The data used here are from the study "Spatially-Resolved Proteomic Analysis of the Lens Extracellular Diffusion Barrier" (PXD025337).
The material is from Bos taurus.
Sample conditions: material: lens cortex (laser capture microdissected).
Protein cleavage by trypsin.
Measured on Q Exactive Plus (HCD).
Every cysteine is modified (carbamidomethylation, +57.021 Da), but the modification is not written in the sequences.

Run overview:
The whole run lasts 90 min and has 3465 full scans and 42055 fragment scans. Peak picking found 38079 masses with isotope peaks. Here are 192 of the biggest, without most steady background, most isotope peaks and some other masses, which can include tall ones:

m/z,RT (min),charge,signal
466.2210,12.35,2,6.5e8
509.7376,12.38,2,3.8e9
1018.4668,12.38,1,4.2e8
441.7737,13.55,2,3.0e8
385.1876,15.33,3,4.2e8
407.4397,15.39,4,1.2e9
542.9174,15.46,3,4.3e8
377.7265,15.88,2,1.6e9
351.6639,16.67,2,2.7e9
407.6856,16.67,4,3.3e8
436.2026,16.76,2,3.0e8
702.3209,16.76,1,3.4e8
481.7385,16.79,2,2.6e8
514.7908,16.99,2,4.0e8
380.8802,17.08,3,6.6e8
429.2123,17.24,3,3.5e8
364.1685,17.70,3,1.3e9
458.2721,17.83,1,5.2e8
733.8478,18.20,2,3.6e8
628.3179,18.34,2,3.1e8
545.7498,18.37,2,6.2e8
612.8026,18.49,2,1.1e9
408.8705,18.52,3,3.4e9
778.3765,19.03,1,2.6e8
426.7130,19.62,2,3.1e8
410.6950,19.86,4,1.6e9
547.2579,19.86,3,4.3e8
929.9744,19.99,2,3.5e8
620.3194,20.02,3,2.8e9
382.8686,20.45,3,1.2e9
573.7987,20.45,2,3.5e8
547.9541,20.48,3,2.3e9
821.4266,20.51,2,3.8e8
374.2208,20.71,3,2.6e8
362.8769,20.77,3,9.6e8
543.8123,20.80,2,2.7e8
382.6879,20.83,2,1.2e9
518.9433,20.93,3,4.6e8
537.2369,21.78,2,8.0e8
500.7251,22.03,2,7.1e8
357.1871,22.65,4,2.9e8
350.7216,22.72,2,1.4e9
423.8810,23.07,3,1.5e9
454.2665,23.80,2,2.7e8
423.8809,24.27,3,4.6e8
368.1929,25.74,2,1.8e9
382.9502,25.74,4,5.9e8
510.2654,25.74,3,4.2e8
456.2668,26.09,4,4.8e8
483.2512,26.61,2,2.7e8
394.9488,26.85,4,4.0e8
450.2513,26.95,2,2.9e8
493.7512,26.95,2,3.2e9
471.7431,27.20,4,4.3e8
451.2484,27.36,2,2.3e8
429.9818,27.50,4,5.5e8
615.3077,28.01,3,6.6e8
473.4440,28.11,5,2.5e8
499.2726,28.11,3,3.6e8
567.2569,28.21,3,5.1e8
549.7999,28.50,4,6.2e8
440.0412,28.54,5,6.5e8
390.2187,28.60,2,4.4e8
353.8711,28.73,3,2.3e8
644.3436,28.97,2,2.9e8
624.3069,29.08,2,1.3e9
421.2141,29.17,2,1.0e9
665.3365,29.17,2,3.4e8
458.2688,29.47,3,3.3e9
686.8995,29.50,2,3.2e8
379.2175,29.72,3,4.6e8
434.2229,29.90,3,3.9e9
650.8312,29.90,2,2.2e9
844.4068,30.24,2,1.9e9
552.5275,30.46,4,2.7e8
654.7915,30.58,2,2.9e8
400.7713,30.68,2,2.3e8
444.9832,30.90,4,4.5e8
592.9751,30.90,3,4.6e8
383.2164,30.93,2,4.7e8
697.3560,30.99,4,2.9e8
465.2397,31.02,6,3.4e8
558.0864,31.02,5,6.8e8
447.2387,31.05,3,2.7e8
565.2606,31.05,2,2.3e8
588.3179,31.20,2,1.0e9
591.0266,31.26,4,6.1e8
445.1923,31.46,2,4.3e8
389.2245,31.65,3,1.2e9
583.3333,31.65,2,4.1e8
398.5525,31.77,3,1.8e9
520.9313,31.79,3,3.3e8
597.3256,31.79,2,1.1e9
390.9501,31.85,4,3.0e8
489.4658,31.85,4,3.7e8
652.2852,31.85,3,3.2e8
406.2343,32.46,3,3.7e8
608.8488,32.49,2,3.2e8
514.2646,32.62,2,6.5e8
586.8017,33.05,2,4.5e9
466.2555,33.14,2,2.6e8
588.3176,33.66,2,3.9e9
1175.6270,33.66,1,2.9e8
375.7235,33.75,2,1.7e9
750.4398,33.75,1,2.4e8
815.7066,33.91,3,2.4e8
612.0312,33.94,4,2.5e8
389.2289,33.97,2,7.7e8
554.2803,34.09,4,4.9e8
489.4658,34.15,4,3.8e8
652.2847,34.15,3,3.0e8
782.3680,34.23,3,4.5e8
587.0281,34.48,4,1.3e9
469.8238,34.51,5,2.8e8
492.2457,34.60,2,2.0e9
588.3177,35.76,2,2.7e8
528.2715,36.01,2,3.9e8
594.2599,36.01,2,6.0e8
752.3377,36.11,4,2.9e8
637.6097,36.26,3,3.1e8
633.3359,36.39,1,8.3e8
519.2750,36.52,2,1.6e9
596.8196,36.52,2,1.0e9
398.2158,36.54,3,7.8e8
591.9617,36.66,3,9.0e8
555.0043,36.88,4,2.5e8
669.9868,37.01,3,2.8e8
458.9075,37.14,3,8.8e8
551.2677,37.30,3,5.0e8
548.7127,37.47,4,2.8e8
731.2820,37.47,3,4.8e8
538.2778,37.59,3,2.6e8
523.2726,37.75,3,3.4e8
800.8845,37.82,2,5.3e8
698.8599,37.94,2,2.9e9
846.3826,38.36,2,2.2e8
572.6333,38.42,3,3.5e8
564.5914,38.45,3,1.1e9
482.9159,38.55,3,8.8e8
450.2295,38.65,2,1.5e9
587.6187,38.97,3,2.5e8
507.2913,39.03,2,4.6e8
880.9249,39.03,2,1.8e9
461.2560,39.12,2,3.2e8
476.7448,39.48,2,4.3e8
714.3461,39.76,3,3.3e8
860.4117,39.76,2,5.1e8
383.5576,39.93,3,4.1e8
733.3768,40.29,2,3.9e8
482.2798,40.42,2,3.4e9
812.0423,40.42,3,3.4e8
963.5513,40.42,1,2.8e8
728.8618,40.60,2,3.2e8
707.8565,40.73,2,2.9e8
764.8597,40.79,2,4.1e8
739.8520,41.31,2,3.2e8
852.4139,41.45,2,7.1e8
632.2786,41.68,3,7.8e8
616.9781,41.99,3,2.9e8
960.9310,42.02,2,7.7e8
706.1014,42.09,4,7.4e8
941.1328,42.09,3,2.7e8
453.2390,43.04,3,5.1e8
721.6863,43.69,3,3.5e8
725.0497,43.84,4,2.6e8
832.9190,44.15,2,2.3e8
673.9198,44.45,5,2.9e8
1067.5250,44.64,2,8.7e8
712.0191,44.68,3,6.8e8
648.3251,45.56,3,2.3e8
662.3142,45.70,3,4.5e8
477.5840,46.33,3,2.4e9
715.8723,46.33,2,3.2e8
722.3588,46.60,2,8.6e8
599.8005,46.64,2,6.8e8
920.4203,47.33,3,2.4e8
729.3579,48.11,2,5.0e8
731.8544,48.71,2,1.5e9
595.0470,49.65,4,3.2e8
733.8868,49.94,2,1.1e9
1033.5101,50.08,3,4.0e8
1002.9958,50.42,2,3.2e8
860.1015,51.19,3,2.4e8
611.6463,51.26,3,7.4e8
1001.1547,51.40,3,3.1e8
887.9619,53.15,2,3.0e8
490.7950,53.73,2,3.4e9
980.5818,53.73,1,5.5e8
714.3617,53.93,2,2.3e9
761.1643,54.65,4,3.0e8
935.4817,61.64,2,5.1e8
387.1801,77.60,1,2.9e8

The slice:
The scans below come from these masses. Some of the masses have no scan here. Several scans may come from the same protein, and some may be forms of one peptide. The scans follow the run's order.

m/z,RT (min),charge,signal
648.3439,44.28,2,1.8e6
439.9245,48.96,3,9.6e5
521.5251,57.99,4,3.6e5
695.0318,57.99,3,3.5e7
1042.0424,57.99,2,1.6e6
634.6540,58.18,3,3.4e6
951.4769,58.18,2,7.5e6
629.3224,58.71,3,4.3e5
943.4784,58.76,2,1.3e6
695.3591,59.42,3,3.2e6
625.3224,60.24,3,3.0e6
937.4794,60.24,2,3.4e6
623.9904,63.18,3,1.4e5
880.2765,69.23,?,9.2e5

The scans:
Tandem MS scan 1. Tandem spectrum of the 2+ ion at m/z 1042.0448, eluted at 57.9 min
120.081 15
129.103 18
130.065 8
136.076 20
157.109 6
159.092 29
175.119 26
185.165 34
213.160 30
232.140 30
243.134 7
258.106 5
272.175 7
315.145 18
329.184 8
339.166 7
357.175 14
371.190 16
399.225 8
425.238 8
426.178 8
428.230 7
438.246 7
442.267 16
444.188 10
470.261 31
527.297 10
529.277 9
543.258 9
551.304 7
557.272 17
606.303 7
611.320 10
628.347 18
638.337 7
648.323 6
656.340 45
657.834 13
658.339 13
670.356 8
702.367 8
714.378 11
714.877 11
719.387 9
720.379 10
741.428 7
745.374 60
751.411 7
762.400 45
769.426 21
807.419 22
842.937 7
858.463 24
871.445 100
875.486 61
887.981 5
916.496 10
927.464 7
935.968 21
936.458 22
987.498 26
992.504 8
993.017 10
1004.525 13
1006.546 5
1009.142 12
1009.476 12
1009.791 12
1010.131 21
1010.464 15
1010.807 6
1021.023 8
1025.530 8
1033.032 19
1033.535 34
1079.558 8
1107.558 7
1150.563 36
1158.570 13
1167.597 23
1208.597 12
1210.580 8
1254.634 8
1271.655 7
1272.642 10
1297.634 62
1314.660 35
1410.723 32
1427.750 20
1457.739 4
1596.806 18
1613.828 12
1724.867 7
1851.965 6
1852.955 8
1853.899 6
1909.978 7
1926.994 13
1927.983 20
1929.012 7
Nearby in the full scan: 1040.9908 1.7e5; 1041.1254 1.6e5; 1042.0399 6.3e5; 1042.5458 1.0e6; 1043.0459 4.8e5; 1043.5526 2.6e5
Putative peptide: VLEGAWIFYELPNYRGR - high
Peak assignments:
| m/z | ion |
|---|---|
| 871.45 | y14++ |
| 1297.63 | y10-NH3+ |
| 875.49 | y7+ |
| 745.37 | y6-NH3+ |
| 656.34 | b6+ |
| 762.40 | y6+ |
| 1150.56 | y9-NH3+ |
| 1314.66 | y10+ |
| 185.17 | a2+ |
| 1033.54 | precursor-NH3++ |
| 1410.72 | y11-NH3+ |
| 470.26 | b5+ |
| 232.14 | y2+ |
| 213.16 | b2+ |
| 159.09 | W immonium |
| 987.50 | y8-NH3+ |
| 175.12 | y1+ |
| 858.46 | y7-NH3+ |
| 1167.60 | y9+ |
| 807.42 | y12++ |
| 935.97 | y15++ |
| 769.43 | b7+ |
| 136.08 | Y immonium |
| 1427.75 | y11+ |
| 1033.03 | precursor-H2O++ |
| 628.35 | a6+ |
| 1596.81 | y12-NH3+ |
| 315.15 | int. GAW |
| 371.19 | int. LEGA |
| 442.27 | a5+ |
| 120.08 | F immonium |
| 658.34 | y10++ isotope |
| 657.83 | y10++ |
| 1004.53 | y8+ |
| 1613.83 | y12+ |
| 1208.60 | b10+ |
| 714.88 | y11++ isotope |
| 714.38 | y11++ |
| 444.19 | int. EGAW |
| 916.50 | b8+ |
| 399.23 | b4+ |
| 1079.56 | b9+ |
| 992.50 | y16++ |
| 1852.96 | b15+ isotope |
| 428.23 | int. GAWI |
| 741.43 | a7+ |
| 551.30 | y4+ |
| 751.41 | b7-H2O+ |
| 927.46 | y15-NH3++ |
| 243.13 | int. LE |
| 1724.87 | y14-NH3+ |
| 842.94 | y13++ |
| 638.34 | b6-H2O+ |
| 157.11 | y1-H2O+ |
| 648.32 | y5-NH3+ |
| 1851.97 | b15+ |
| 1853.90 | y15-NH3+ |

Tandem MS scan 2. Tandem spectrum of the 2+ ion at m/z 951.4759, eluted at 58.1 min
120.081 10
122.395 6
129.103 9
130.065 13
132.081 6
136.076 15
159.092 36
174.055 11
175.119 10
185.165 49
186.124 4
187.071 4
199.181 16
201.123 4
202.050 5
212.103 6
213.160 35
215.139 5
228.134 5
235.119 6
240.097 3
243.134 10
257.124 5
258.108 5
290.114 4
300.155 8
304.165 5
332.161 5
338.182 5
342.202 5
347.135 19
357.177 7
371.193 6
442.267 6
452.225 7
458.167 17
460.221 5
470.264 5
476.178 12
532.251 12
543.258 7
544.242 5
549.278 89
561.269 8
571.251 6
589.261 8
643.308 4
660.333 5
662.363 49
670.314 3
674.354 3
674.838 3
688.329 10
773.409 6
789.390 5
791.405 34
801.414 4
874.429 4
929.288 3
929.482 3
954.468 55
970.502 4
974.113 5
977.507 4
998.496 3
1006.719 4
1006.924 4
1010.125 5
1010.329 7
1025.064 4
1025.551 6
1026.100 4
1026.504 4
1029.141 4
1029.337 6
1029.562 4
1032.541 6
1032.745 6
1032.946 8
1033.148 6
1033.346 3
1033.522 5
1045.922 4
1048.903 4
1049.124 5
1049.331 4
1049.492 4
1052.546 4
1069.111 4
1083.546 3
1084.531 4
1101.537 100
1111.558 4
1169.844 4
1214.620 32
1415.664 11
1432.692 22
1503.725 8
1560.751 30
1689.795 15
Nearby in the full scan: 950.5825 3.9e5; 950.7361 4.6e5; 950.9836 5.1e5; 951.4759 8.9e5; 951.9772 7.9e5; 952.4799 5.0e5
Compared with scan 1, the neutral mass is about 181.14 Da lighter. The peaks in common include scan 1's b2+, b5+ and y1+. Moved by the same mass: scan 1's y12+ to 1432.69 (y10+ here).
Putative peptide: VLEGAW(diox)IFYELPNYR - fairly high
Peak assignments:
| m/z | ion |
|---|---|
| 1101.54 | y8+ |
| 549.28 | y4+ |
| 954.47 | y7+ |
| 662.36 | y5+ |
| 185.17 | a2+ |
| 159.09 | W immonium |
| 213.16 | b2+ |
| 791.41 | y6+ |
| 1214.62 | y9+ |
| 1560.75 | y12+ |
| 1432.69 | y10+ |
| 347.14 | int. GAW(diox) |
| 1689.80 | y13+ |
| 136.08 | Y immonium |
| 532.25 | y4-NH3+ |
| 476.18 | int. EGAW(diox) |
| 1415.66 | y10-NH3+ |
| 120.08 | F immonium |
| 688.33 | b6+ |
| 175.12 | y1+ |
| 243.13 | int. LE |
| 1503.73 | y11+ |
| 300.16 | int. LEG |
| 452.23 | y3+ |
| 212.10 | int. PN |
| 371.19 | int. LEGA |
| 442.27 | a5+ |
| 258.11 | int. EGA |
| 338.18 | y2+ |
| 460.22 | int. GAW(diox)I |
| 470.26 | b5+ |
| 660.33 | a6+ |
| 342.20 | b3+ |
| 332.16 | int. W(diox)I |
| 304.17 | int. W(diox)I-CO |
| 215.14 | int. LE-CO |
| 187.07 | int. EG |
| 290.11 | int. AW(diox) |
| 801.41 | b7+ |
| 670.31 | b6-H2O+ |
| 240.10 | int. EGA-H2O |

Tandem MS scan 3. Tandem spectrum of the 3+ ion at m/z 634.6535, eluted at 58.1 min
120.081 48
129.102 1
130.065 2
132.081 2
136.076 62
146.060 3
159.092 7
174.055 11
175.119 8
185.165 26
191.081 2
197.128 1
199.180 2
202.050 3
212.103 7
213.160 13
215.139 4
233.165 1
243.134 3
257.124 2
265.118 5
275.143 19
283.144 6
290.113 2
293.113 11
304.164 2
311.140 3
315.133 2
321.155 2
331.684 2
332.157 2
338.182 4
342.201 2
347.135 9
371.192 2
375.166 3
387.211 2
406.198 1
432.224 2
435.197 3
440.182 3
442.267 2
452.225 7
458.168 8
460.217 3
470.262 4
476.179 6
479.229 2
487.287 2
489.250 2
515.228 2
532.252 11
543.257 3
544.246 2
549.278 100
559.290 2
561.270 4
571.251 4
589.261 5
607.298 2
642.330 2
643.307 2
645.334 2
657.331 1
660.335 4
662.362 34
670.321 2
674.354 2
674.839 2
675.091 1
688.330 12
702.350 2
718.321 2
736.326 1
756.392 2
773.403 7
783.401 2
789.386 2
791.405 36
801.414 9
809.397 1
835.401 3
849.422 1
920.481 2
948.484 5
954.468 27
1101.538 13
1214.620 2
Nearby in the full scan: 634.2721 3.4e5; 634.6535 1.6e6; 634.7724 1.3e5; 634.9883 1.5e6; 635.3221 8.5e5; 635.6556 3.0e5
Same neutral mass as scan 2, at another charge and at about the same time. Recurring here: that scan's y2+, y3+, y4+, y5+, y6+, y7+, y8+ and y9+.
Putative peptide: VLEGAW(diox)IFYELPNYR - fairly high
Peak assignments:
| m/z | ion |
|---|---|
| 549.28 | y4+ |
| 136.08 | Y immonium |
| 120.08 | F immonium |
| 791.41 | y6+ |
| 662.36 | y5+ |
| 954.47 | y7+ |
| 185.17 | a2+ |
| 275.14 | y4++ |
| 1101.54 | y8+ |
| 213.16 | b2+ |
| 688.33 | b6+ |
| 532.25 | y4-NH3+ |
| 293.11 | int. YE |
| 347.14 | int. GAW(diox) |
| 801.41 | b7+ |
| 175.12 | y1+ |
| 452.23 | y3+ |
| 212.10 | int. PN |
| 159.09 | W immonium |
| 476.18 | int. EGAW(diox) |
| 283.14 | int. FY-CO |
| 265.12 | int. YE-CO |
| 948.48 | b8+ |
| 470.26 | b5+ |
| 338.18 | y2+ |
| 215.14 | int. LE-CO |
| 660.34 | a6+ |
| 435.20 | y3-NH3+ |
| 311.14 | int. FY |
| 460.22 | int. GAW(diox)I |
| 375.17 | int. PNY |
| 440.18 | int. FYE |
| 243.13 | int. LE |
| 670.32 | b6-H2O+ |
| 645.33 | y5-NH3+ |
| 321.16 | y2-NH3+ |
| 331.68 | y5++ |
| 290.11 | int. AW(diox) |
| 1214.62 | y9+ |
| 342.20 | b3+ |
| 479.23 | int. W(diox)IF |
| 783.40 | b7-H2O+ |
| 371.19 | int. LEGA |
| 442.27 | a5+ |
| 920.48 | a8+ |
| 406.20 | int. YEL |

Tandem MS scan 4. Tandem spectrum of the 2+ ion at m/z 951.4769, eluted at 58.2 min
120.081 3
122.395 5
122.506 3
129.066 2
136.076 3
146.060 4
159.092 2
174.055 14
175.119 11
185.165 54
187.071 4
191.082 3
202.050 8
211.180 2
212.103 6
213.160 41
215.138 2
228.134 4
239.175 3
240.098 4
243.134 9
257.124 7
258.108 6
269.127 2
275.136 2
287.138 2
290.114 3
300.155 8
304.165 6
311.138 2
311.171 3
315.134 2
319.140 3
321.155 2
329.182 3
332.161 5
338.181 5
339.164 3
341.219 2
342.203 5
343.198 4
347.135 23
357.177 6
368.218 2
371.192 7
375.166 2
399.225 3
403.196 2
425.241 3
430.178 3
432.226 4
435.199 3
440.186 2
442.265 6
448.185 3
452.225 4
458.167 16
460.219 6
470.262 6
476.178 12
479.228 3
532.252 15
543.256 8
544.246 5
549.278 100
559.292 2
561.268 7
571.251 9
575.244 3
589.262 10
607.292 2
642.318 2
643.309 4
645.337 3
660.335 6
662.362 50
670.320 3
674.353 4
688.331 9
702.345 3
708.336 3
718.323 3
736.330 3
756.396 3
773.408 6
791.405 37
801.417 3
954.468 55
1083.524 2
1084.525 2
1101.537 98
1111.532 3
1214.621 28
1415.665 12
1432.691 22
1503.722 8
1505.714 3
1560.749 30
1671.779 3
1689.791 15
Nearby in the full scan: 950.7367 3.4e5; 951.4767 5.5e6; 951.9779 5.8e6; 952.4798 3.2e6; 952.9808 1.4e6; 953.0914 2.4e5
The same neutral mass as scan 3, in a different charge state and at about the same time. Recurring here: scan 3's y2+, y3+, y4+, y5+, y6+, y7+, y8+ and y9+.
Putative peptide: VLEGAW(diox)IFYELPNYR - fairly high
Peak assignments:
| m/z | ion |
|---|---|
| 549.28 | y4+ |
| 1101.54 | y8+ |
| 954.47 | y7+ |
| 185.17 | a2+ |
| 662.36 | y5+ |
| 213.16 | b2+ |
| 791.41 | y6+ |
| 1560.75 | y12+ |
| 1214.62 | y9+ |
| 347.14 | int. GAW(diox) |
| 1432.69 | y10+ |
| 532.25 | y4-NH3+ |
| 1689.79 | y13+ |
| 476.18 | int. EGAW(diox) |
| 1415.67 | y10-NH3+ |
| 175.12 | y1+ |
| 243.13 | int. LE |
| 688.33 | b6+ |
| 1503.72 | y11+ |
| 300.16 | int. LEG |
| 371.19 | int. LEGA |
| 212.10 | int. PN |
| 460.22 | int. GAW(diox)I |
| 660.34 | a6+ |
| 442.27 | a5+ |
| 470.26 | b5+ |
| 304.17 | int. W(diox)I-CO |
| 258.11 | int. EGA |
| 342.20 | b3+ |
| 338.18 | y2+ |
| 332.16 | int. W(diox)I |
| 187.07 | int. EG |
| 452.23 | y3+ |
| 240.10 | int. EGA-H2O |
| 290.11 | int. AW(diox) |
| 399.23 | b4+ |
| 1671.78 | y13-H2O+ |
| 801.42 | b7+ |
| 645.34 | y5-NH3+ |
| 120.08 | F immonium |
| 136.08 | Y immonium |
| 479.23 | int. W(diox)IF |
| 435.20 | y3-NH3+ |
| 670.32 | b6-H2O+ |
| 708.34 | y10-NH3++ |
| 129.07 | int. GA |
| 321.16 | y2-NH3+ |
| 215.14 | int. LE-CO |
| 1084.53 | y8-H2O+ isotope |
| 375.17 | int. PNY |
| 403.20 | int. AW(diox)I |
| 311.14 | int. FY |
| 159.09 | W immonium |
| 1083.52 | y8-H2O+ |

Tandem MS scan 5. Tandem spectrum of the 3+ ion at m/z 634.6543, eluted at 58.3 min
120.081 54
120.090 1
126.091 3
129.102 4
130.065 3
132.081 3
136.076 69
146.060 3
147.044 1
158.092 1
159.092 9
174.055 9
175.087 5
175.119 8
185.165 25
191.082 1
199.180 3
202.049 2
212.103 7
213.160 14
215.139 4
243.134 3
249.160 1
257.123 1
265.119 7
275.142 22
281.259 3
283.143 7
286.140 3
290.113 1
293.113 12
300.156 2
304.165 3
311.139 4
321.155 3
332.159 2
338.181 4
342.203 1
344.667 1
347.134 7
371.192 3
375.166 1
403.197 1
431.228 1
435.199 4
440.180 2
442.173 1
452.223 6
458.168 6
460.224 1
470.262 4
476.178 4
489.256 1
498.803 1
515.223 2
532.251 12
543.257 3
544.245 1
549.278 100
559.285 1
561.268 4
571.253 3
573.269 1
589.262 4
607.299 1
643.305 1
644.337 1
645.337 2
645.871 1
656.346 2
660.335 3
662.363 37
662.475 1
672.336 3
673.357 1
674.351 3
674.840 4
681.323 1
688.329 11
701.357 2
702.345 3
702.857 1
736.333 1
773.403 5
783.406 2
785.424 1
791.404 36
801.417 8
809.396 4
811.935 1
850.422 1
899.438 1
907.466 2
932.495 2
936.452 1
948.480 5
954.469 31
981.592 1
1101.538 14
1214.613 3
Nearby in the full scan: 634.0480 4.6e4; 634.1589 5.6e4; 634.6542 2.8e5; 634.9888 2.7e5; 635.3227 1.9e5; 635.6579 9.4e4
The same neutral mass as scan 4, at another charge and at about the same time. Shared peaks include that scan's y2+, y3+, y4+, y5+, y6+, y7+, y8+ and y9+.
Putative peptide: VLEGAW(diox)IFYELPNYR - fairly high
Peak assignments:
| m/z | ion |
|---|---|
| 549.28 | y4+ |
| 136.08 | Y immonium |
| 120.08 | F immonium |
| 662.36 | y5+ |
| 791.40 | y6+ |
| 954.47 | y7+ |
| 185.17 | a2+ |
| 275.14 | y4++ |
| 1101.54 | y8+ |
| 213.16 | b2+ |
| 293.11 | int. YE |
| 532.25 | y4-NH3+ |
| 688.33 | b6+ |
| 159.09 | W immonium |
| 801.42 | b7+ |
| 175.12 | y1+ |
| 265.12 | int. YE-CO |
| 212.10 | int. PN |
| 347.13 | int. GAW(diox) |
| 283.14 | int. FY-CO |
| 452.22 | y3+ |
| 773.40 | y6-H2O+ |
| 948.48 | b8+ |
| 476.18 | int. EGAW(diox) |
| 311.14 | int. FY |
| 435.20 | y3-NH3+ |
| 470.26 | b5+ |
| 215.14 | int. LE-CO |
| 338.18 | y2+ |
| 243.13 | int. LE |
| 304.17 | int. W(diox)I-CO |
| 660.34 | a6+ |
| 1214.61 | y9+ |
| 371.19 | int. LEGA |
| 321.16 | y2-NH3+ |
| 783.41 | b7-H2O+ |
| 332.16 | int. W(diox)I |
| 300.16 | int. LEG |
| 645.34 | y5-NH3+ |
| 440.18 | int. FYE |
| 375.17 | int. PNY |
| 342.20 | b3+ |
| 936.45 | y7-H2O+ |
| 403.20 | int. AW(diox)I |
| 158.09 | y1-NH3+ |
| 290.11 | int. AW(diox) |

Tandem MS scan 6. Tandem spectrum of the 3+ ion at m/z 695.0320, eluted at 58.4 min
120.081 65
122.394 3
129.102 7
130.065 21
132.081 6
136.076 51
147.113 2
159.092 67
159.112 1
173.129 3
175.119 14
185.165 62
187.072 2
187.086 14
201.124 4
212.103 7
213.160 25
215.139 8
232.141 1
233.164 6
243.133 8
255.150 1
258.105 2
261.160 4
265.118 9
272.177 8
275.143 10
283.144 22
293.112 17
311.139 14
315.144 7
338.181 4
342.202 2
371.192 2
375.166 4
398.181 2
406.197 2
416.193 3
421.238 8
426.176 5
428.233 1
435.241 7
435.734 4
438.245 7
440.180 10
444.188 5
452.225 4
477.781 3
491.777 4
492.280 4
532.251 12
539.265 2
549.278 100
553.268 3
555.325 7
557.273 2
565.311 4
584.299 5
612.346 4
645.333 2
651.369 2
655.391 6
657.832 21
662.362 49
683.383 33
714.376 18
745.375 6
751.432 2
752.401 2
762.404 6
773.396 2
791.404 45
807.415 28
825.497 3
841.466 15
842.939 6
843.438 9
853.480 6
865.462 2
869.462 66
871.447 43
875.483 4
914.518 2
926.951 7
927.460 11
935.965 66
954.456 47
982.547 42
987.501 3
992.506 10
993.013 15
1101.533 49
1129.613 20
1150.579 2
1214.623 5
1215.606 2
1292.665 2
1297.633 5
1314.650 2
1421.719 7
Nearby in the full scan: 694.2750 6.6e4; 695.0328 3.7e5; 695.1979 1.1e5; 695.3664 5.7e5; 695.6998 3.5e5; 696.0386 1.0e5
Same neutral mass as scan 1, in a different charge state. Recurring here: that scan's y10+, y10++, y11++, y12++, y13++, y14++, y15++ and y16++.
Putative peptide: VLEGAWIFYELPNYRGR - high
Peak assignments:
| m/z | ion |
|---|---|
| 159.09 | W immonium |
| 935.97 | y15++ |
| 120.08 | F immonium |
| 185.17 | a2+ |
| 136.08 | Y immonium |
| 871.45 | y14++ |
| 807.42 | y12++ |
| 213.16 | b2+ |
| 657.83 | y10++ |
| 714.38 | y11++ |
| 993.01 | y16++ isotope |
| 175.12 | y1+ |
| 927.46 | y15-NH3++ |
| 440.18 | int. FYE |
| 992.51 | y16++ |
| 843.44 | y13++ isotope |
| 438.25 | y7++ |
| 315.14 | int. GAW |
| 926.95 | y15-H2O++ |
| 842.94 | y13++ |
| 762.40 | y6+ |
| 745.38 | y6-NH3+ |
| 584.30 | y9++ |
| 1297.63 | y10-NH3+ |
| 444.19 | int. EGAW |
| 375.17 | int. PNY |
| 875.48 | y7+ |
| 553.27 | int. IFYE |
| 987.50 | y8-NH3+ |
| 371.19 | int. LEGA |
| 1314.65 | y10+ |
| 406.20 | int. YEL |
| 342.20 | b3+ |
| 428.23 | int. GAWI |
| 232.14 | y2+ |

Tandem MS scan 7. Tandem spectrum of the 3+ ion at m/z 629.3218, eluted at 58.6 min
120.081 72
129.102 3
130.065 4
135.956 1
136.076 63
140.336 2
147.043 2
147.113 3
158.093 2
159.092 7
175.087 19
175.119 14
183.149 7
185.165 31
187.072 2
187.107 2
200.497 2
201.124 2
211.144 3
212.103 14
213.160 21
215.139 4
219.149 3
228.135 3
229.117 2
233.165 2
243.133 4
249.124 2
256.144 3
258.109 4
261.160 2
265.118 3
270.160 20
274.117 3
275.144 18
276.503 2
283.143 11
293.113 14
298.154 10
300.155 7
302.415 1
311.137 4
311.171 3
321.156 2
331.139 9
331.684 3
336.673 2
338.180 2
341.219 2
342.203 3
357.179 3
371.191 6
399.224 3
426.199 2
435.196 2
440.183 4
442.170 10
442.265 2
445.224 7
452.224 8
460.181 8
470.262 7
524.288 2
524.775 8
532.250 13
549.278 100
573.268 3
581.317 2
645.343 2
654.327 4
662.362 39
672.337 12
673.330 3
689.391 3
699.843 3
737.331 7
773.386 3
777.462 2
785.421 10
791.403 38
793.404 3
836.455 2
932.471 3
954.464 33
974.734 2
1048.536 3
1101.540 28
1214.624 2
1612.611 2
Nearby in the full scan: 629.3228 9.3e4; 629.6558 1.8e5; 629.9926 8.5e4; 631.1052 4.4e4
Against scan 2, the neutral mass is about 15.99 Da lighter. Shared peaks include that scan's y2+, y3+, y4+, y5+, y6+, y7+, y8+ and y9+. Moved by the same mass: scan 2's b6+ to 672.34, b7+ to 785.42.
Putative peptide: VLEGAW(ox)IFYELPNYR - fairly high
Peak assignments:
| m/z | ion |
|---|---|
| 549.28 | y4+ |
| 120.08 | F immonium |
| 136.08 | Y immonium |
| 662.36 | y5+ |
| 791.40 | y6+ |
| 954.46 | y7+ |
| 185.17 | a2+ |
| 1101.54 | y8+ |
| 213.16 | b2+ |
| 275.14 | y4++ |
| 293.11 | int. YE |
| 175.12 | y1+ |
| 212.10 | int. PN |
| 532.25 | y4-NH3+ |
| 672.34 | b6+ |
| 283.14 | int. FY-CO |
| 785.42 | b7+ |
| 331.14 | int. GAW(ox) |
| 452.22 | y3+ |
| 460.18 | int. EGAW(ox) |
| 159.09 | W immonium |
| 300.16 | int. LEG |
| 470.26 | b5+ |
| 183.15 | int. LP-CO |
| 371.19 | int. LEGA |
| 215.14 | int. LE-CO |
| 311.14 | int. FY |
| 243.13 | int. LE |
| 258.11 | int. EGA |
| 654.33 | b6-H2O+ |
| 440.18 | int. FYE |
| 331.68 | y5++ |
| 265.12 | int. YE-CO |
| 211.14 | int. LP |
| 342.20 | b3+ |
| 274.12 | int. AW(ox) |
| 773.39 | y6-H2O+ |
| 399.22 | b4+ |
| 699.84 | y10-H2O++ |
| 435.20 | y3-NH3+ |
| 338.18 | y2+ |
| 442.27 | a5+ |
| 645.34 | y5-NH3+ |
| 1214.62 | y9+ |
| 158.09 | y1-NH3+ |
| 187.07 | int. EG |
| 261.16 | int. IF |
| 233.17 | int. IF-CO |
| 321.16 | y2-NH3+ |

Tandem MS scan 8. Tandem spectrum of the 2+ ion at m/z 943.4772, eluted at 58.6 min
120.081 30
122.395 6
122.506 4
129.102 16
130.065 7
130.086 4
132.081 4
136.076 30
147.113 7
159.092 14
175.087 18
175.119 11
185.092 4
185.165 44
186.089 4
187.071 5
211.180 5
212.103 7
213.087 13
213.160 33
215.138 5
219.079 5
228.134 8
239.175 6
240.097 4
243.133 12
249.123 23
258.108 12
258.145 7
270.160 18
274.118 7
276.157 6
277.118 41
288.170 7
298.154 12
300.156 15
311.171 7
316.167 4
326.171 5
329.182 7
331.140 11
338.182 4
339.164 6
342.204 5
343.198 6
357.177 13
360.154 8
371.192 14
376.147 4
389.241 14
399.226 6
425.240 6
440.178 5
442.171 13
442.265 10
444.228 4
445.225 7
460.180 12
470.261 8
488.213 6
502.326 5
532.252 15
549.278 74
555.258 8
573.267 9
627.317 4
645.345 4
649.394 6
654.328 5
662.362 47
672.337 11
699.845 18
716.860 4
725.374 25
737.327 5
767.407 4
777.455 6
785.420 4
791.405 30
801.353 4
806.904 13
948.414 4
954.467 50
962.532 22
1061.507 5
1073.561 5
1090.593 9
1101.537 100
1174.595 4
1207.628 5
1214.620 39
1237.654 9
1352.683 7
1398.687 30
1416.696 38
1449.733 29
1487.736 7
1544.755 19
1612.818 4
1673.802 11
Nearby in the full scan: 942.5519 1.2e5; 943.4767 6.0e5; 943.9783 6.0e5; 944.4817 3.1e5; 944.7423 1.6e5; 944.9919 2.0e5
The same neutral mass as scan 7, in a different charge state and at about the same time. Recurring here: that scan's y1+, y2+, y4+, y5+, y6+, y7+, y8+ and y9+.
Putative peptide: VLEGAW(ox)IFYELPNYR - fairly high
Peak assignments:
| m/z | ion |
|---|---|
| 1101.54 | y8+ |
| 549.28 | y4+ |
| 954.47 | y7+ |
| 662.36 | y5+ |
| 185.17 | a2+ |
| 1214.62 | y9+ |
| 1416.70 | y10+ |
| 213.16 | b2+ |
| 791.41 | y6+ |
| 1398.69 | y10-H2O+ |
| 136.08 | Y immonium |
| 120.08 | F immonium |
| 1544.76 | y12+ |
| 699.85 | y10-H2O++ |
| 300.16 | int. LEG |
| 532.25 | y4-NH3+ |
| 371.19 | int. LEGA |
| 159.09 | W immonium |
| 258.11 | int. EGA |
| 460.18 | int. EGAW(ox) |
| 243.13 | int. LE |
| 175.12 | y1+ |
| 1673.80 | y13+ |
| 672.34 | b6+ |
| 331.14 | int. GAW(ox) |
| 442.27 | a5+ |
| 470.26 | b5+ |
| 212.10 | int. PN |
| 1487.74 | y11+ |
| 274.12 | int. AW(ox) |
| 288.17 | int. W(ox)I-CO |
| 399.23 | b4+ |
| 215.14 | int. LE-CO |
| 187.07 | int. EG |
| 342.20 | b3+ |
| 654.33 | b6-H2O+ |
| 240.10 | int. EGA-H2O |
| 338.18 | y2+ |
| 316.17 | int. W(ox)I |
| 785.42 | b7+ |
| 767.41 | b7-H2O+ |

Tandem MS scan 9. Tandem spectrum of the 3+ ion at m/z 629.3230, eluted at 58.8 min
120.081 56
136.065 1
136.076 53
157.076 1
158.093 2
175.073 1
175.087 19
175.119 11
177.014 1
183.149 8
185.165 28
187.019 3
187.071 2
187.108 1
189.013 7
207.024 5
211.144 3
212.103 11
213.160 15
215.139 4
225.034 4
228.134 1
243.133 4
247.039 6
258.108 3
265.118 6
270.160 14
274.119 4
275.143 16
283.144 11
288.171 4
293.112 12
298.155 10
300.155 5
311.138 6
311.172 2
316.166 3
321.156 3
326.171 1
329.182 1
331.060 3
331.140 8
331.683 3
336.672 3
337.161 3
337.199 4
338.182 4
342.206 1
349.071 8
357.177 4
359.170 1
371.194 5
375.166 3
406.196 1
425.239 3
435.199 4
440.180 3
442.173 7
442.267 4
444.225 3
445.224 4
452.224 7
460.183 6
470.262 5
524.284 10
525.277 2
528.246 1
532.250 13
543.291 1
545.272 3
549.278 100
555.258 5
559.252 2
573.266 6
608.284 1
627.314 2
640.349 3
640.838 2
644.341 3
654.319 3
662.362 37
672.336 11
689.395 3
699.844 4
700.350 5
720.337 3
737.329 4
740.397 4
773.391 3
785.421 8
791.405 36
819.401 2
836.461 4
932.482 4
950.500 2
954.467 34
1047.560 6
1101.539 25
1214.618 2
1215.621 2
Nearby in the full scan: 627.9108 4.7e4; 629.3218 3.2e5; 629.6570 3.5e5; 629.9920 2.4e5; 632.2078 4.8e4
Same precursor as scan 7 and at about the same time. Shared peaks include scan 7's y4+, y4++, y5+, y5++, y6+, y7+, y8+ and y9+.
Putative peptide: VLEGAW(ox)IFYELPNYR - fairly high
Peak assignments:
| m/z | ion |
|---|---|
| 549.28 | y4+ |
| 120.08 | F immonium |
| 136.08 | Y immonium |
| 662.36 | y5+ |
| 791.41 | y6+ |
| 954.47 | y7+ |
| 185.17 | a2+ |
| 1101.54 | y8+ |
| 275.14 | y4++ |
| 213.16 | b2+ |
| 532.25 | y4-NH3+ |
| 293.11 | int. YE |
| 212.10 | int. PN |
| 283.14 | int. FY-CO |
| 175.12 | y1+ |
| 672.34 | b6+ |
| 183.15 | int. LP-CO |
| 331.14 | int. GAW(ox) |
| 785.42 | b7+ |
| 452.22 | y3+ |
| 265.12 | int. YE-CO |
| 460.18 | int. EGAW(ox) |
| 311.14 | int. FY |
| 300.16 | int. LEG |
| 700.35 | y10-H2O++ isotope |
| 371.19 | int. LEGA |
| 470.26 | b5+ |
| 435.20 | y3-NH3+ |
| 215.14 | int. LE-CO |
| 699.84 | y10-H2O++ |
| 442.27 | a5+ |
| 274.12 | int. AW(ox) |
| 932.48 | b8+ |
| 338.18 | y2+ |
| 288.17 | int. W(ox)I-CO |
| 243.13 | int. LE |
| 331.68 | y5++ |
| 375.17 | int. PNY |
| 258.11 | int. EGA |
| 444.23 | int. GAW(ox)I |
| 644.34 | a6+ |
| 316.17 | int. W(ox)I |
| 321.16 | y2-NH3+ |
| 773.39 | y6-H2O+ |
| 440.18 | int. FYE |
| 211.14 | int. LP |
| 654.32 | b6-H2O+ |
| 187.07 | int. EG |
| 1215.62 | y9+ isotope |
| 1214.62 | y9+ |
| 158.09 | y1-NH3+ |
| 342.21 | b3+ |
| 406.20 | int. YEL |

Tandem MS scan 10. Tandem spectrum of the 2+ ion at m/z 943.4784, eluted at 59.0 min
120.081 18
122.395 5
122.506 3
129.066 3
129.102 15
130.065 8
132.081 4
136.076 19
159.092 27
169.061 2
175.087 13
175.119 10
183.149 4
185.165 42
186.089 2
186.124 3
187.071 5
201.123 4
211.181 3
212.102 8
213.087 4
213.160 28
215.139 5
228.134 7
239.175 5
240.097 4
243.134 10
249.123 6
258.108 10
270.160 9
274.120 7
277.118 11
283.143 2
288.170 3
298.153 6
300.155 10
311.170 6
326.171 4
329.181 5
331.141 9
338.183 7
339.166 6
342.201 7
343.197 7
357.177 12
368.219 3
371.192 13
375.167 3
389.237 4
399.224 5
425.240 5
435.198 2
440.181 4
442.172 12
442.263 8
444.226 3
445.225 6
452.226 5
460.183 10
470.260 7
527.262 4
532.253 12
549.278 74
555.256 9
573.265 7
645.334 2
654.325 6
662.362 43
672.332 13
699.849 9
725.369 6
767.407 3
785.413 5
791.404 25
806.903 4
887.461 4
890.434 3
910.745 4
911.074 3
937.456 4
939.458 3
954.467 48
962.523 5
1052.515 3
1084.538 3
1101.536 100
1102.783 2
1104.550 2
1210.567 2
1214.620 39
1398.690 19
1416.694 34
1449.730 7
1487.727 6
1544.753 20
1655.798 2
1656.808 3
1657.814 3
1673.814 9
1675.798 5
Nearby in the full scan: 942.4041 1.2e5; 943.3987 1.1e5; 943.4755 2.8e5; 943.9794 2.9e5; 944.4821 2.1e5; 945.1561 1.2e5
Same neutral mass as scan 7, in a different charge state and at about the same time. Shared peaks include scan 7's y2+, y3+, y4+, y5+, y6+, y7+, y8+ and y9+.
Putative peptide: VLEGAW(ox)IFYELPNYR - fairly high
Peak assignments:
| m/z | ion |
|---|---|
| 1101.54 | y8+ |
| 549.28 | y4+ |
| 954.47 | y7+ |
| 662.36 | y5+ |
| 185.17 | a2+ |
| 1214.62 | y9+ |
| 1416.69 | y10+ |
| 213.16 | b2+ |
| 159.09 | W immonium |
| 791.40 | y6+ |
| 1544.75 | y12+ |
| 136.08 | Y immonium |
| 1398.69 | y10-H2O+ |
| 120.08 | F immonium |
| 371.19 | int. LEGA |
| 672.33 | b6+ |
| 532.25 | y4-NH3+ |
| 258.11 | int. EGA |
| 300.16 | int. LEG |
| 175.12 | y1+ |
| 243.13 | int. LE |
| 460.18 | int. EGAW(ox) |
| 699.85 | y10-H2O++ |
| 331.14 | int. GAW(ox) |
| 212.10 | int. PN |
| 442.26 | a5+ |
| 470.26 | b5+ |
| 274.12 | int. AW(ox) |
| 338.18 | y2+ |
| 342.20 | b3+ |
| 654.33 | b6-H2O+ |
| 1487.73 | y11+ |
| 215.14 | int. LE-CO |
| 187.07 | int. EG |
| 452.23 | y3+ |
| 399.22 | b4+ |
| 785.41 | b7+ |
| 240.10 | int. EGA-H2O |
| 440.18 | int. FYE |
| 1657.81 | y13-H2O+ 2nd isotope |
| 444.23 | int. GAW(ox)I |
| 767.41 | b7-H2O+ |
| 375.17 | int. PNY |
| 129.07 | int. GA |
| 1656.81 | y13-H2O+ isotope |
| 645.33 | y5-NH3+ |
| 169.06 | int. EG-H2O |
| 435.20 | y3-NH3+ |
| 1655.80 | y13-H2O+ |

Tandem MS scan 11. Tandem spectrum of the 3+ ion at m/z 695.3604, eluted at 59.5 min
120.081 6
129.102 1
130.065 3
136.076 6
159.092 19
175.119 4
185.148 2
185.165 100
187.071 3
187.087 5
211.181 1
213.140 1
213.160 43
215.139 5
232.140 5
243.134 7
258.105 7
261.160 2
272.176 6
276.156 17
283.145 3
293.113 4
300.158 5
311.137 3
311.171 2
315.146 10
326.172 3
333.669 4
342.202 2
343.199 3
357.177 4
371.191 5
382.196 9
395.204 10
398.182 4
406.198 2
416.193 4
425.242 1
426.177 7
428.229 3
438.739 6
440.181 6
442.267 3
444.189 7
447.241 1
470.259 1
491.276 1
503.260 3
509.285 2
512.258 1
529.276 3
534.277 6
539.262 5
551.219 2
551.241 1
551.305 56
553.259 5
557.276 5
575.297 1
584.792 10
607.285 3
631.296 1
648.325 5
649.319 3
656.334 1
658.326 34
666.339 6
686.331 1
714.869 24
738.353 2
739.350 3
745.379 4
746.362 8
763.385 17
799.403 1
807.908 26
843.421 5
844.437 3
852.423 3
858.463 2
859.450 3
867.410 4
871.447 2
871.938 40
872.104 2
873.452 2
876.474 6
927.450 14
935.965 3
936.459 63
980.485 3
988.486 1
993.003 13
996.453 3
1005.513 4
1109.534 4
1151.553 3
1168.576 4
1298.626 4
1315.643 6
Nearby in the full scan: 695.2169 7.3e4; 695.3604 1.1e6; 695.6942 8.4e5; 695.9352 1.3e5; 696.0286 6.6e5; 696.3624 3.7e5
Against scan 1, this peptide measures about 0.98 Da heavier. The peaks in common include scan 1's b2+, b5+, y1+, y2+ and y4+. Moved by the same mass: scan 1's y6+ to 763.39, y7+ to 876.47, y8+ to 1005.51, y9+ to 1168.58, y10+ to 1315.64.
Putative peptide: VLEGAWIFYELPN(deam)YRGR - high
Peak assignments:
| m/z | ion |
|---|---|
| 185.17 | a2+ |
| 936.46 | y15++ |
| 551.31 | y4+ |
| 213.16 | b2+ |
| 871.94 | y14++ |
| 658.33 | y10++ |
| 807.91 | y12++ |
| 714.87 | y11++ |
| 159.09 | W immonium |
| 276.16 | y4++ |
| 763.39 | y6+ |
| 927.45 | y15-H2O++ |
| 993.00 | y16++ |
| 315.15 | int. GAW |
| 584.79 | y9++ |
| 382.20 | y6++ |
| 746.36 | y6-NH3+ |
| 444.19 | int. EGAW |
| 243.13 | int. LE |
| 120.08 | F immonium |
| 534.28 | y4-NH3+ |
| 136.08 | Y immonium |
| 1315.64 | y10+ |
| 438.74 | y7++ |
| 440.18 | int. FYE |
| 876.47 | y7+ |
| 666.34 | y5+ |
| 371.19 | int. LEGA |
| 843.42 | y13++ |
| 300.16 | int. LEG |
| 215.14 | int. LE-CO |
| 232.14 | y2+ |
| 175.12 | y1+ |
| 293.11 | int. YE |
| 1298.63 | y10-NH3+ |
| 1168.58 | y9+ |
| 333.67 | y5++ |
| 1005.51 | y8+ |
| 283.15 | int. FY-CO |
| 311.14 | int. FY |
| 428.23 | int. GAWI |
| 649.32 | y10-H2O++ |
| 442.27 | a5+ |
| 187.07 | int. EG |
| 1151.55 | y9-NH3+ |
| 326.17 | int. LPN(deam) |
| 859.45 | y7-NH3+ |
| 503.26 | y8++ |
| 406.20 | int. YEL |
| 261.16 | int. IF |
| 342.20 | b3+ |
| 447.24 | int. WIF |
| 988.49 | y8-NH3+ |
| 470.26 | b5+ |

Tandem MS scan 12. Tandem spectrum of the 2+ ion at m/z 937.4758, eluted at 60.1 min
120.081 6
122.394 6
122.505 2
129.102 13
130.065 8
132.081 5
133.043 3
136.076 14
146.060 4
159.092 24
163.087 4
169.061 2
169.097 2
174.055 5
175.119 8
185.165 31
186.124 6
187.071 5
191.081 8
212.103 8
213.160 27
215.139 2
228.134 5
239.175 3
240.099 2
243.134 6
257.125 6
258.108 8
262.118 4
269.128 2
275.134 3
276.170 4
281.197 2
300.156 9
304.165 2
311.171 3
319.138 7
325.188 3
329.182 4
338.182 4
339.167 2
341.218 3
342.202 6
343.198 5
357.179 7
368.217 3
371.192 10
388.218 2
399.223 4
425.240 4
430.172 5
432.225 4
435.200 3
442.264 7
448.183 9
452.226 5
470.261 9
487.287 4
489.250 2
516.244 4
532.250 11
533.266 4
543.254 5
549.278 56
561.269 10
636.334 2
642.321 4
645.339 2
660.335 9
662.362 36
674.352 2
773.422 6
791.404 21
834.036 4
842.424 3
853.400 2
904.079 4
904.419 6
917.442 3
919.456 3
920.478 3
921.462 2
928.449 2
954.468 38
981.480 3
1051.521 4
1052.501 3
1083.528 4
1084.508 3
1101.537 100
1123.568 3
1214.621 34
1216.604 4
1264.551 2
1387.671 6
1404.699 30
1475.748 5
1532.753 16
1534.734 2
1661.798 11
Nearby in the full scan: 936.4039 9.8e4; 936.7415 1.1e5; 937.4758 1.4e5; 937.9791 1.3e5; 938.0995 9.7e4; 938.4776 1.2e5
Compared with scan 8, the neutral mass is about 12.00 Da lighter. The peaks in common include that scan's y1+, y2+, y4+, y5+, y6+, y7+, y8+ and y9+. Shifted by that mass: scan 8's b6+ to 660.34, b7+ to 773.42, y10+ to 1404.70, y12+ to 1532.75, y13+ to 1661.80.
Putative peptide: VLEGAW(kyn)IFYELPNYR - fairly high
Peak assignments:
| m/z | ion |
|---|---|
| 1101.54 | y8+ |
| 549.28 | y4+ |
| 954.47 | y7+ |
| 662.36 | y5+ |
| 1214.62 | y9+ |
| 185.17 | a2+ |
| 1404.70 | y10+ |
| 213.16 | b2+ |
| 159.09 | W immonium |
| 791.40 | y6+ |
| 1532.75 | y12+ |
| 136.08 | Y immonium |
| 532.25 | y4-NH3+ |
| 1661.80 | y13+ |
| 371.19 | int. LEGA |
| 660.34 | b6+ |
| 448.18 | int. EGAW(kyn) |
| 470.26 | b5+ |
| 300.16 | int. LEG |
| 175.12 | y1+ |
| 212.10 | int. PN |
| 258.11 | int. EGA |
| 442.26 | a5+ |
| 319.14 | int. GAW(kyn) |
| 120.08 | F immonium |
| 342.20 | b3+ |
| 243.13 | int. LE |
| 1387.67 | y10-NH3+ |
| 773.42 | b7+ |
| 452.23 | y3+ |
| 187.07 | int. EG |
| 262.12 | int. AW(kyn) |
| 276.17 | int. W(kyn)I-CO |
| 432.23 | int. GAW(kyn)I |
| 399.22 | b4+ |
| 642.32 | b6-H2O+ |
| 1083.53 | y8-H2O+ |
| 338.18 | y2+ |
| 1084.51 | y8-NH3+ |
| 435.20 | y3-NH3+ |
| 325.19 | int. LPN |
| 240.10 | int. EGA-H2O |
| 645.34 | y5-NH3+ |
| 304.17 | int. W(kyn)I |
| 215.14 | int. LE-CO |
| 169.06 | int. EG-H2O |

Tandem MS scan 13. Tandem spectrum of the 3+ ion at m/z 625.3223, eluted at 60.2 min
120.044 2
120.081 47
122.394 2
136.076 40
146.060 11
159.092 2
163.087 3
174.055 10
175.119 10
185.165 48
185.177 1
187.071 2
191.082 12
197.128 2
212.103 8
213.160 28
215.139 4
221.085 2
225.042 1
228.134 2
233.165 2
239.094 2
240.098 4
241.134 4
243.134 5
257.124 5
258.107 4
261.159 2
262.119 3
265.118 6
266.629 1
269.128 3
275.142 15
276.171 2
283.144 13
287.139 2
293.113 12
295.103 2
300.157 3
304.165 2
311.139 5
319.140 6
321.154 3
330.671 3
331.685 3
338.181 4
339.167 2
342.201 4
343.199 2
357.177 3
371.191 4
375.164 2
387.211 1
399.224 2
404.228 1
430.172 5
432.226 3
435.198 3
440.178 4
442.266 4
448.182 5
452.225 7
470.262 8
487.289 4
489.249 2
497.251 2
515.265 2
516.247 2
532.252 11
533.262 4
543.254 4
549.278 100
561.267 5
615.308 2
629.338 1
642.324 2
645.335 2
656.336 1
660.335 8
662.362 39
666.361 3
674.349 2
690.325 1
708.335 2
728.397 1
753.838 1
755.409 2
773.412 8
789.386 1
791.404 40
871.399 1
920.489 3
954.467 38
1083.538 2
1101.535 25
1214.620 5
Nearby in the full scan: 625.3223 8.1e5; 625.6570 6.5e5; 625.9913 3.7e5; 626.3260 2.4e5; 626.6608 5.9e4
The same neutral mass as scan 12, at another charge and at about the same time. Recurring here: scan 12's y2+, y3+, y4+, y5+, y6+, y7+, y8+ and y9+.
Putative peptide: VLEGAW(kyn)IFYELPNYR - fairly high
Peak assignments:
| m/z | ion |
|---|---|
| 549.28 | y4+ |
| 185.17 | a2+ |
| 120.08 | F immonium |
| 136.08 | Y immonium |
| 791.40 | y6+ |
| 662.36 | y5+ |
| 954.47 | y7+ |
| 213.16 | b2+ |
| 1101.54 | y8+ |
| 275.14 | y4++ |
| 283.14 | int. FY-CO |
| 293.11 | int. YE |
| 532.25 | y4-NH3+ |
| 175.12 | y1+ |
| 773.41 | b7+ |
| 470.26 | b5+ |
| 660.34 | b6+ |
| 212.10 | int. PN |
| 452.23 | y3+ |
| 265.12 | int. YE-CO |
| 319.14 | int. GAW(kyn) |
| 243.13 | int. LE |
| 448.18 | int. EGAW(kyn) |
| 1214.62 | y9+ |
| 311.14 | int. FY |
| 338.18 | y2+ |
| 240.10 | int. EGA-H2O |
| 371.19 | int. LEGA |
| 342.20 | b3+ |
| 258.11 | int. EGA |
| 442.27 | a5+ |
| 440.18 | int. FYE |
| 215.14 | int. LE-CO |
| 262.12 | int. AW(kyn) |
| 432.23 | int. GAW(kyn)I |
| 300.16 | int. LEG |
| 435.20 | y3-NH3+ |
| 331.69 | y5++ |
| 321.15 | y2-NH3+ |
| 920.49 | b8+ |
| 755.41 | b7-H2O+ |
| 399.22 | b4+ |
| 304.17 | int. W(kyn)I |
| 187.07 | int. EG |
| 645.34 | y5-NH3+ |
| 159.09 | W immonium |
| 642.32 | b6-H2O+ |
| 375.16 | int. PNY |
| 233.17 | int. IF-CO |
| 276.17 | int. W(kyn)I-CO |
| 261.16 | int. IF |
| 266.63 | y4-NH3++ |

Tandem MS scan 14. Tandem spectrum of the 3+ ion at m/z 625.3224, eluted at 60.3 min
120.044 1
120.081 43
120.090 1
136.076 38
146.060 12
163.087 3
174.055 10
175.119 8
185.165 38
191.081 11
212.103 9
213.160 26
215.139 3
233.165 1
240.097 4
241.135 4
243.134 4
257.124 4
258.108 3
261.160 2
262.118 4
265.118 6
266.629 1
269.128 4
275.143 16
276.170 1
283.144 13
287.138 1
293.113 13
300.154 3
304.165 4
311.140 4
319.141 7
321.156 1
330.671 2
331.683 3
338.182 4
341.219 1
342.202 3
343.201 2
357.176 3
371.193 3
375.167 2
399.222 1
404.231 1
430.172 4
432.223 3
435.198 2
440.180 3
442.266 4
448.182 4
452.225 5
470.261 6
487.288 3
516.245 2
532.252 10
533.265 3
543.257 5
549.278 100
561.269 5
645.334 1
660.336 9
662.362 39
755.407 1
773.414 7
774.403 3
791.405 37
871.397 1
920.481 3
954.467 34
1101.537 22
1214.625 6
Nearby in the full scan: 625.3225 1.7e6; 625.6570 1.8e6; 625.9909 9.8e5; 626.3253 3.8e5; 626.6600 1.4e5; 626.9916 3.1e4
Same precursor as scan 13 and at about the same time. The peaks in common include that scan's y4+, y4++, y5+, y5++, y6+, y7+, y8+ and y9+.
Putative peptide: VLEGAW(kyn)IFYELPNYR - fairly high
Peak assignments:
| m/z | ion |
|---|---|
| 549.28 | y4+ |
| 120.08 | F immonium |
| 662.36 | y5+ |
| 185.17 | a2+ |
| 136.08 | Y immonium |
| 791.41 | y6+ |
| 954.47 | y7+ |
| 213.16 | b2+ |
| 1101.54 | y8+ |
| 275.14 | y4++ |
| 283.14 | int. FY-CO |
| 293.11 | int. YE |
| 532.25 | y4-NH3+ |
| 212.10 | int. PN |
| 660.34 | b6+ |
| 175.12 | y1+ |
| 773.41 | b7+ |
| 319.14 | int. GAW(kyn) |
| 470.26 | b5+ |
| 1214.63 | y9+ |
| 265.12 | int. YE-CO |
| 452.23 | y3+ |
| 448.18 | int. EGAW(kyn) |
| 262.12 | int. AW(kyn) |
| 243.13 | int. LE |
| 311.14 | int. FY |
| 442.27 | a5+ |
| 240.10 | int. EGA-H2O |
| 304.17 | int. W(kyn)I |
| 338.18 | y2+ |
| 432.22 | int. GAW(kyn)I |
| 920.48 | b8+ |
| 440.18 | int. FYE |
| 215.14 | int. LE-CO |
| 371.19 | int. LEGA |
| 331.68 | y5++ |
| 342.20 | b3+ |
| 300.15 | int. LEG |
| 258.11 | int. EGA |
| 435.20 | y3-NH3+ |
| 261.16 | int. IF |
| 375.17 | int. PNY |
| 233.17 | int. IF-CO |
| 266.63 | y4-NH3++ |
| 645.33 | y5-NH3+ |
| 399.22 | b4+ |
| 276.17 | int. W(kyn)I-CO |
| 321.16 | y2-NH3+ |
| 755.41 | b7-H2O+ |

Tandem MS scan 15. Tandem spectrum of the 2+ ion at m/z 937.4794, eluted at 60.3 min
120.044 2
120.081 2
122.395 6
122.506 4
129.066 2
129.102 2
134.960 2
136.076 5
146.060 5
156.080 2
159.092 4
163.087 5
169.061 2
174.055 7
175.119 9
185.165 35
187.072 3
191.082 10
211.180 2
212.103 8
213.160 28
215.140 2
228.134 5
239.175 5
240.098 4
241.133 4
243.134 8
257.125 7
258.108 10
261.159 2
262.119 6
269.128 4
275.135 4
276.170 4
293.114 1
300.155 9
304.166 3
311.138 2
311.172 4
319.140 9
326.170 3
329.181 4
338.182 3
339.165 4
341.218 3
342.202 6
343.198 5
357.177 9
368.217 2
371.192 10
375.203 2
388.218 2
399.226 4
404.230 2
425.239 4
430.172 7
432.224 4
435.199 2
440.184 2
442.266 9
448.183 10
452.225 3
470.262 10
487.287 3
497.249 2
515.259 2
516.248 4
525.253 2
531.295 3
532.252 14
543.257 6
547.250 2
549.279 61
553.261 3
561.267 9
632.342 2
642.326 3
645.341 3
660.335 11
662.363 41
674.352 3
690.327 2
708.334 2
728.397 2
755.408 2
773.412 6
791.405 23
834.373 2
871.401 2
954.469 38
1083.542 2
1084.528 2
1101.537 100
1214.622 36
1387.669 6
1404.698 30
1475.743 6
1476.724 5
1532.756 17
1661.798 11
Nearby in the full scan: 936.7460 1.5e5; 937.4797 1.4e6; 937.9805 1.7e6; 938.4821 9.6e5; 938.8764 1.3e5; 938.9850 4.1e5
Same neutral mass as scan 13, in a different charge state and at about the same time. Recurring here: scan 13's y2+, y3+, y4+, y5+, y6+, y7+, y8+ and y9+.
Putative peptide: VLEGAW(kyn)IFYELPNYR - fairly high
Peak assignments:
| m/z | ion |
|---|---|
| 1101.54 | y8+ |
| 549.28 | y4+ |
| 662.36 | y5+ |
| 954.47 | y7+ |
| 1214.62 | y9+ |
| 185.17 | a2+ |
| 1404.70 | y10+ |
| 213.16 | b2+ |
| 791.41 | y6+ |
| 1532.76 | y12+ |
| 532.25 | y4-NH3+ |
| 660.34 | b6+ |
| 1661.80 | y13+ |
| 258.11 | int. EGA |
| 371.19 | int. LEGA |
| 448.18 | int. EGAW(kyn) |
| 470.26 | b5+ |
| 319.14 | int. GAW(kyn) |
| 442.27 | a5+ |
| 175.12 | y1+ |
| 300.16 | int. LEG |
| 243.13 | int. LE |
| 212.10 | int. PN |
| 1475.74 | y11+ |
| 262.12 | int. AW(kyn) |
| 342.20 | b3+ |
| 1387.67 | y10-NH3+ |
| 136.08 | Y immonium |
| 159.09 | W immonium |
| 240.10 | int. EGA-H2O |
| 432.22 | int. GAW(kyn)I |
| 399.23 | b4+ |
| 276.17 | int. W(kyn)I-CO |
| 304.17 | int. W(kyn)I |
| 642.33 | b6-H2O+ |
| 187.07 | int. EG |
| 452.23 | y3+ |
| 645.34 | y5-NH3+ |
| 338.18 | y2+ |
| 120.08 | F immonium |
| 215.14 | int. LE-CO |
| 755.41 | b7-H2O+ |
| 440.18 | int. FYE |
| 169.06 | int. EG-H2O |
| 129.07 | int. GA |
| 375.20 | int. AW(kyn)I |
| 1083.54 | b9+ |
| 435.20 | y3-NH3+ |
| 261.16 | int. IF |
| 632.34 | a6+ |
| 311.14 | int. FY |
| 293.11 | int. YE |

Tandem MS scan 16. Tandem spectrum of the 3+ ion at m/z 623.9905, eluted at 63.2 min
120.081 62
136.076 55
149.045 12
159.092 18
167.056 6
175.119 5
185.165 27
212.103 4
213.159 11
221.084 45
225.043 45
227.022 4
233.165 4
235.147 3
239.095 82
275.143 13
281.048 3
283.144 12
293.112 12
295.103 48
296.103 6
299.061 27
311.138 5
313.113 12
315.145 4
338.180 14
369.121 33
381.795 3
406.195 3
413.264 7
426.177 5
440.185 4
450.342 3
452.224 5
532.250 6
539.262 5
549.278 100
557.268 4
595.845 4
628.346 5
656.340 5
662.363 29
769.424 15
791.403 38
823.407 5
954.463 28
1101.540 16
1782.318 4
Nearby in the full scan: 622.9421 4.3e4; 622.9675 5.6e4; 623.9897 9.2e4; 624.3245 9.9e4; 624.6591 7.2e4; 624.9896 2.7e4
Relative to scan 12, this peptide measures about 3.99 Da lighter. Shared peaks include scan 12's y1+, y2+, y3+, y4+, y5+, y6+, y7+ and y8+. Shifted by that mass: that scan's b6+ to 656.34, b7+ to 769.42.
Putative peptide: VLEGAWIFYELPNYR - high
Peak assignments:
| m/z | ion |
|---|---|
| 549.28 | y4+ |
| 120.08 | F immonium |
| 136.08 | Y immonium |
| 791.40 | y6+ |
| 662.36 | y5+ |
| 954.46 | y7+ |
| 185.17 | a2+ |
| 159.09 | W immonium |
| 1101.54 | y8+ |
| 769.42 | b7+ |
| 338.18 | y2+ |
| 275.14 | y4++ |
| 293.11 | int. YE |
| 283.14 | int. FY-CO |
| 213.16 | b2+ |
| 532.25 | y4-NH3+ |
| 175.12 | y1+ |
| 311.14 | int. FY |
| 452.22 | y3+ |
| 656.34 | b6+ |
| 628.35 | a6+ |
| 315.15 | int. GAW |
| 212.10 | int. PN |
| 406.20 | int. YEL |

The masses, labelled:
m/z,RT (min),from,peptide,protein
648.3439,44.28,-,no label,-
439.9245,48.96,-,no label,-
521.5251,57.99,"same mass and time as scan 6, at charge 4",VLEGAWIFYELPNYRGR,CRYGS
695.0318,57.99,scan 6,VLEGAWIFYELPNYRGR,CRYGS
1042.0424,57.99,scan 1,VLEGAWIFYELPNYRGR,CRYGS
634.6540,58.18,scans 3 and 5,VLEGAW(diox)IFYELPNYR,CRYGS
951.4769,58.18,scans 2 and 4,VLEGAW(diox)IFYELPNYR,CRYGS
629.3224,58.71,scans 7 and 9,VLEGAW(ox)IFYELPNYR,CRYGS
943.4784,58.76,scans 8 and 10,VLEGAW(ox)IFYELPNYR,CRYGS
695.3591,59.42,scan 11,VLEGAWIFYELPN(deam)YRGR,CRYGS
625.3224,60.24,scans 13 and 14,VLEGAW(kyn)IFYELPNYR,CRYGS
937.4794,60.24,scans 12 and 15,VLEGAW(kyn)IFYELPNYR,CRYGS
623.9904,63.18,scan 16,VLEGAWIFYELPNYR,CRYGS
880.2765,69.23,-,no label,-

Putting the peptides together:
- Scans 1, 2, 3, 4, 5, 6, 7, 8, 9, 10, 11, 12, 13, 14, 15 and 16: 2 peptides of Gamma-crystallin S (CRYGS, P06504). These scans cover residues 132-148 of its 178 residues.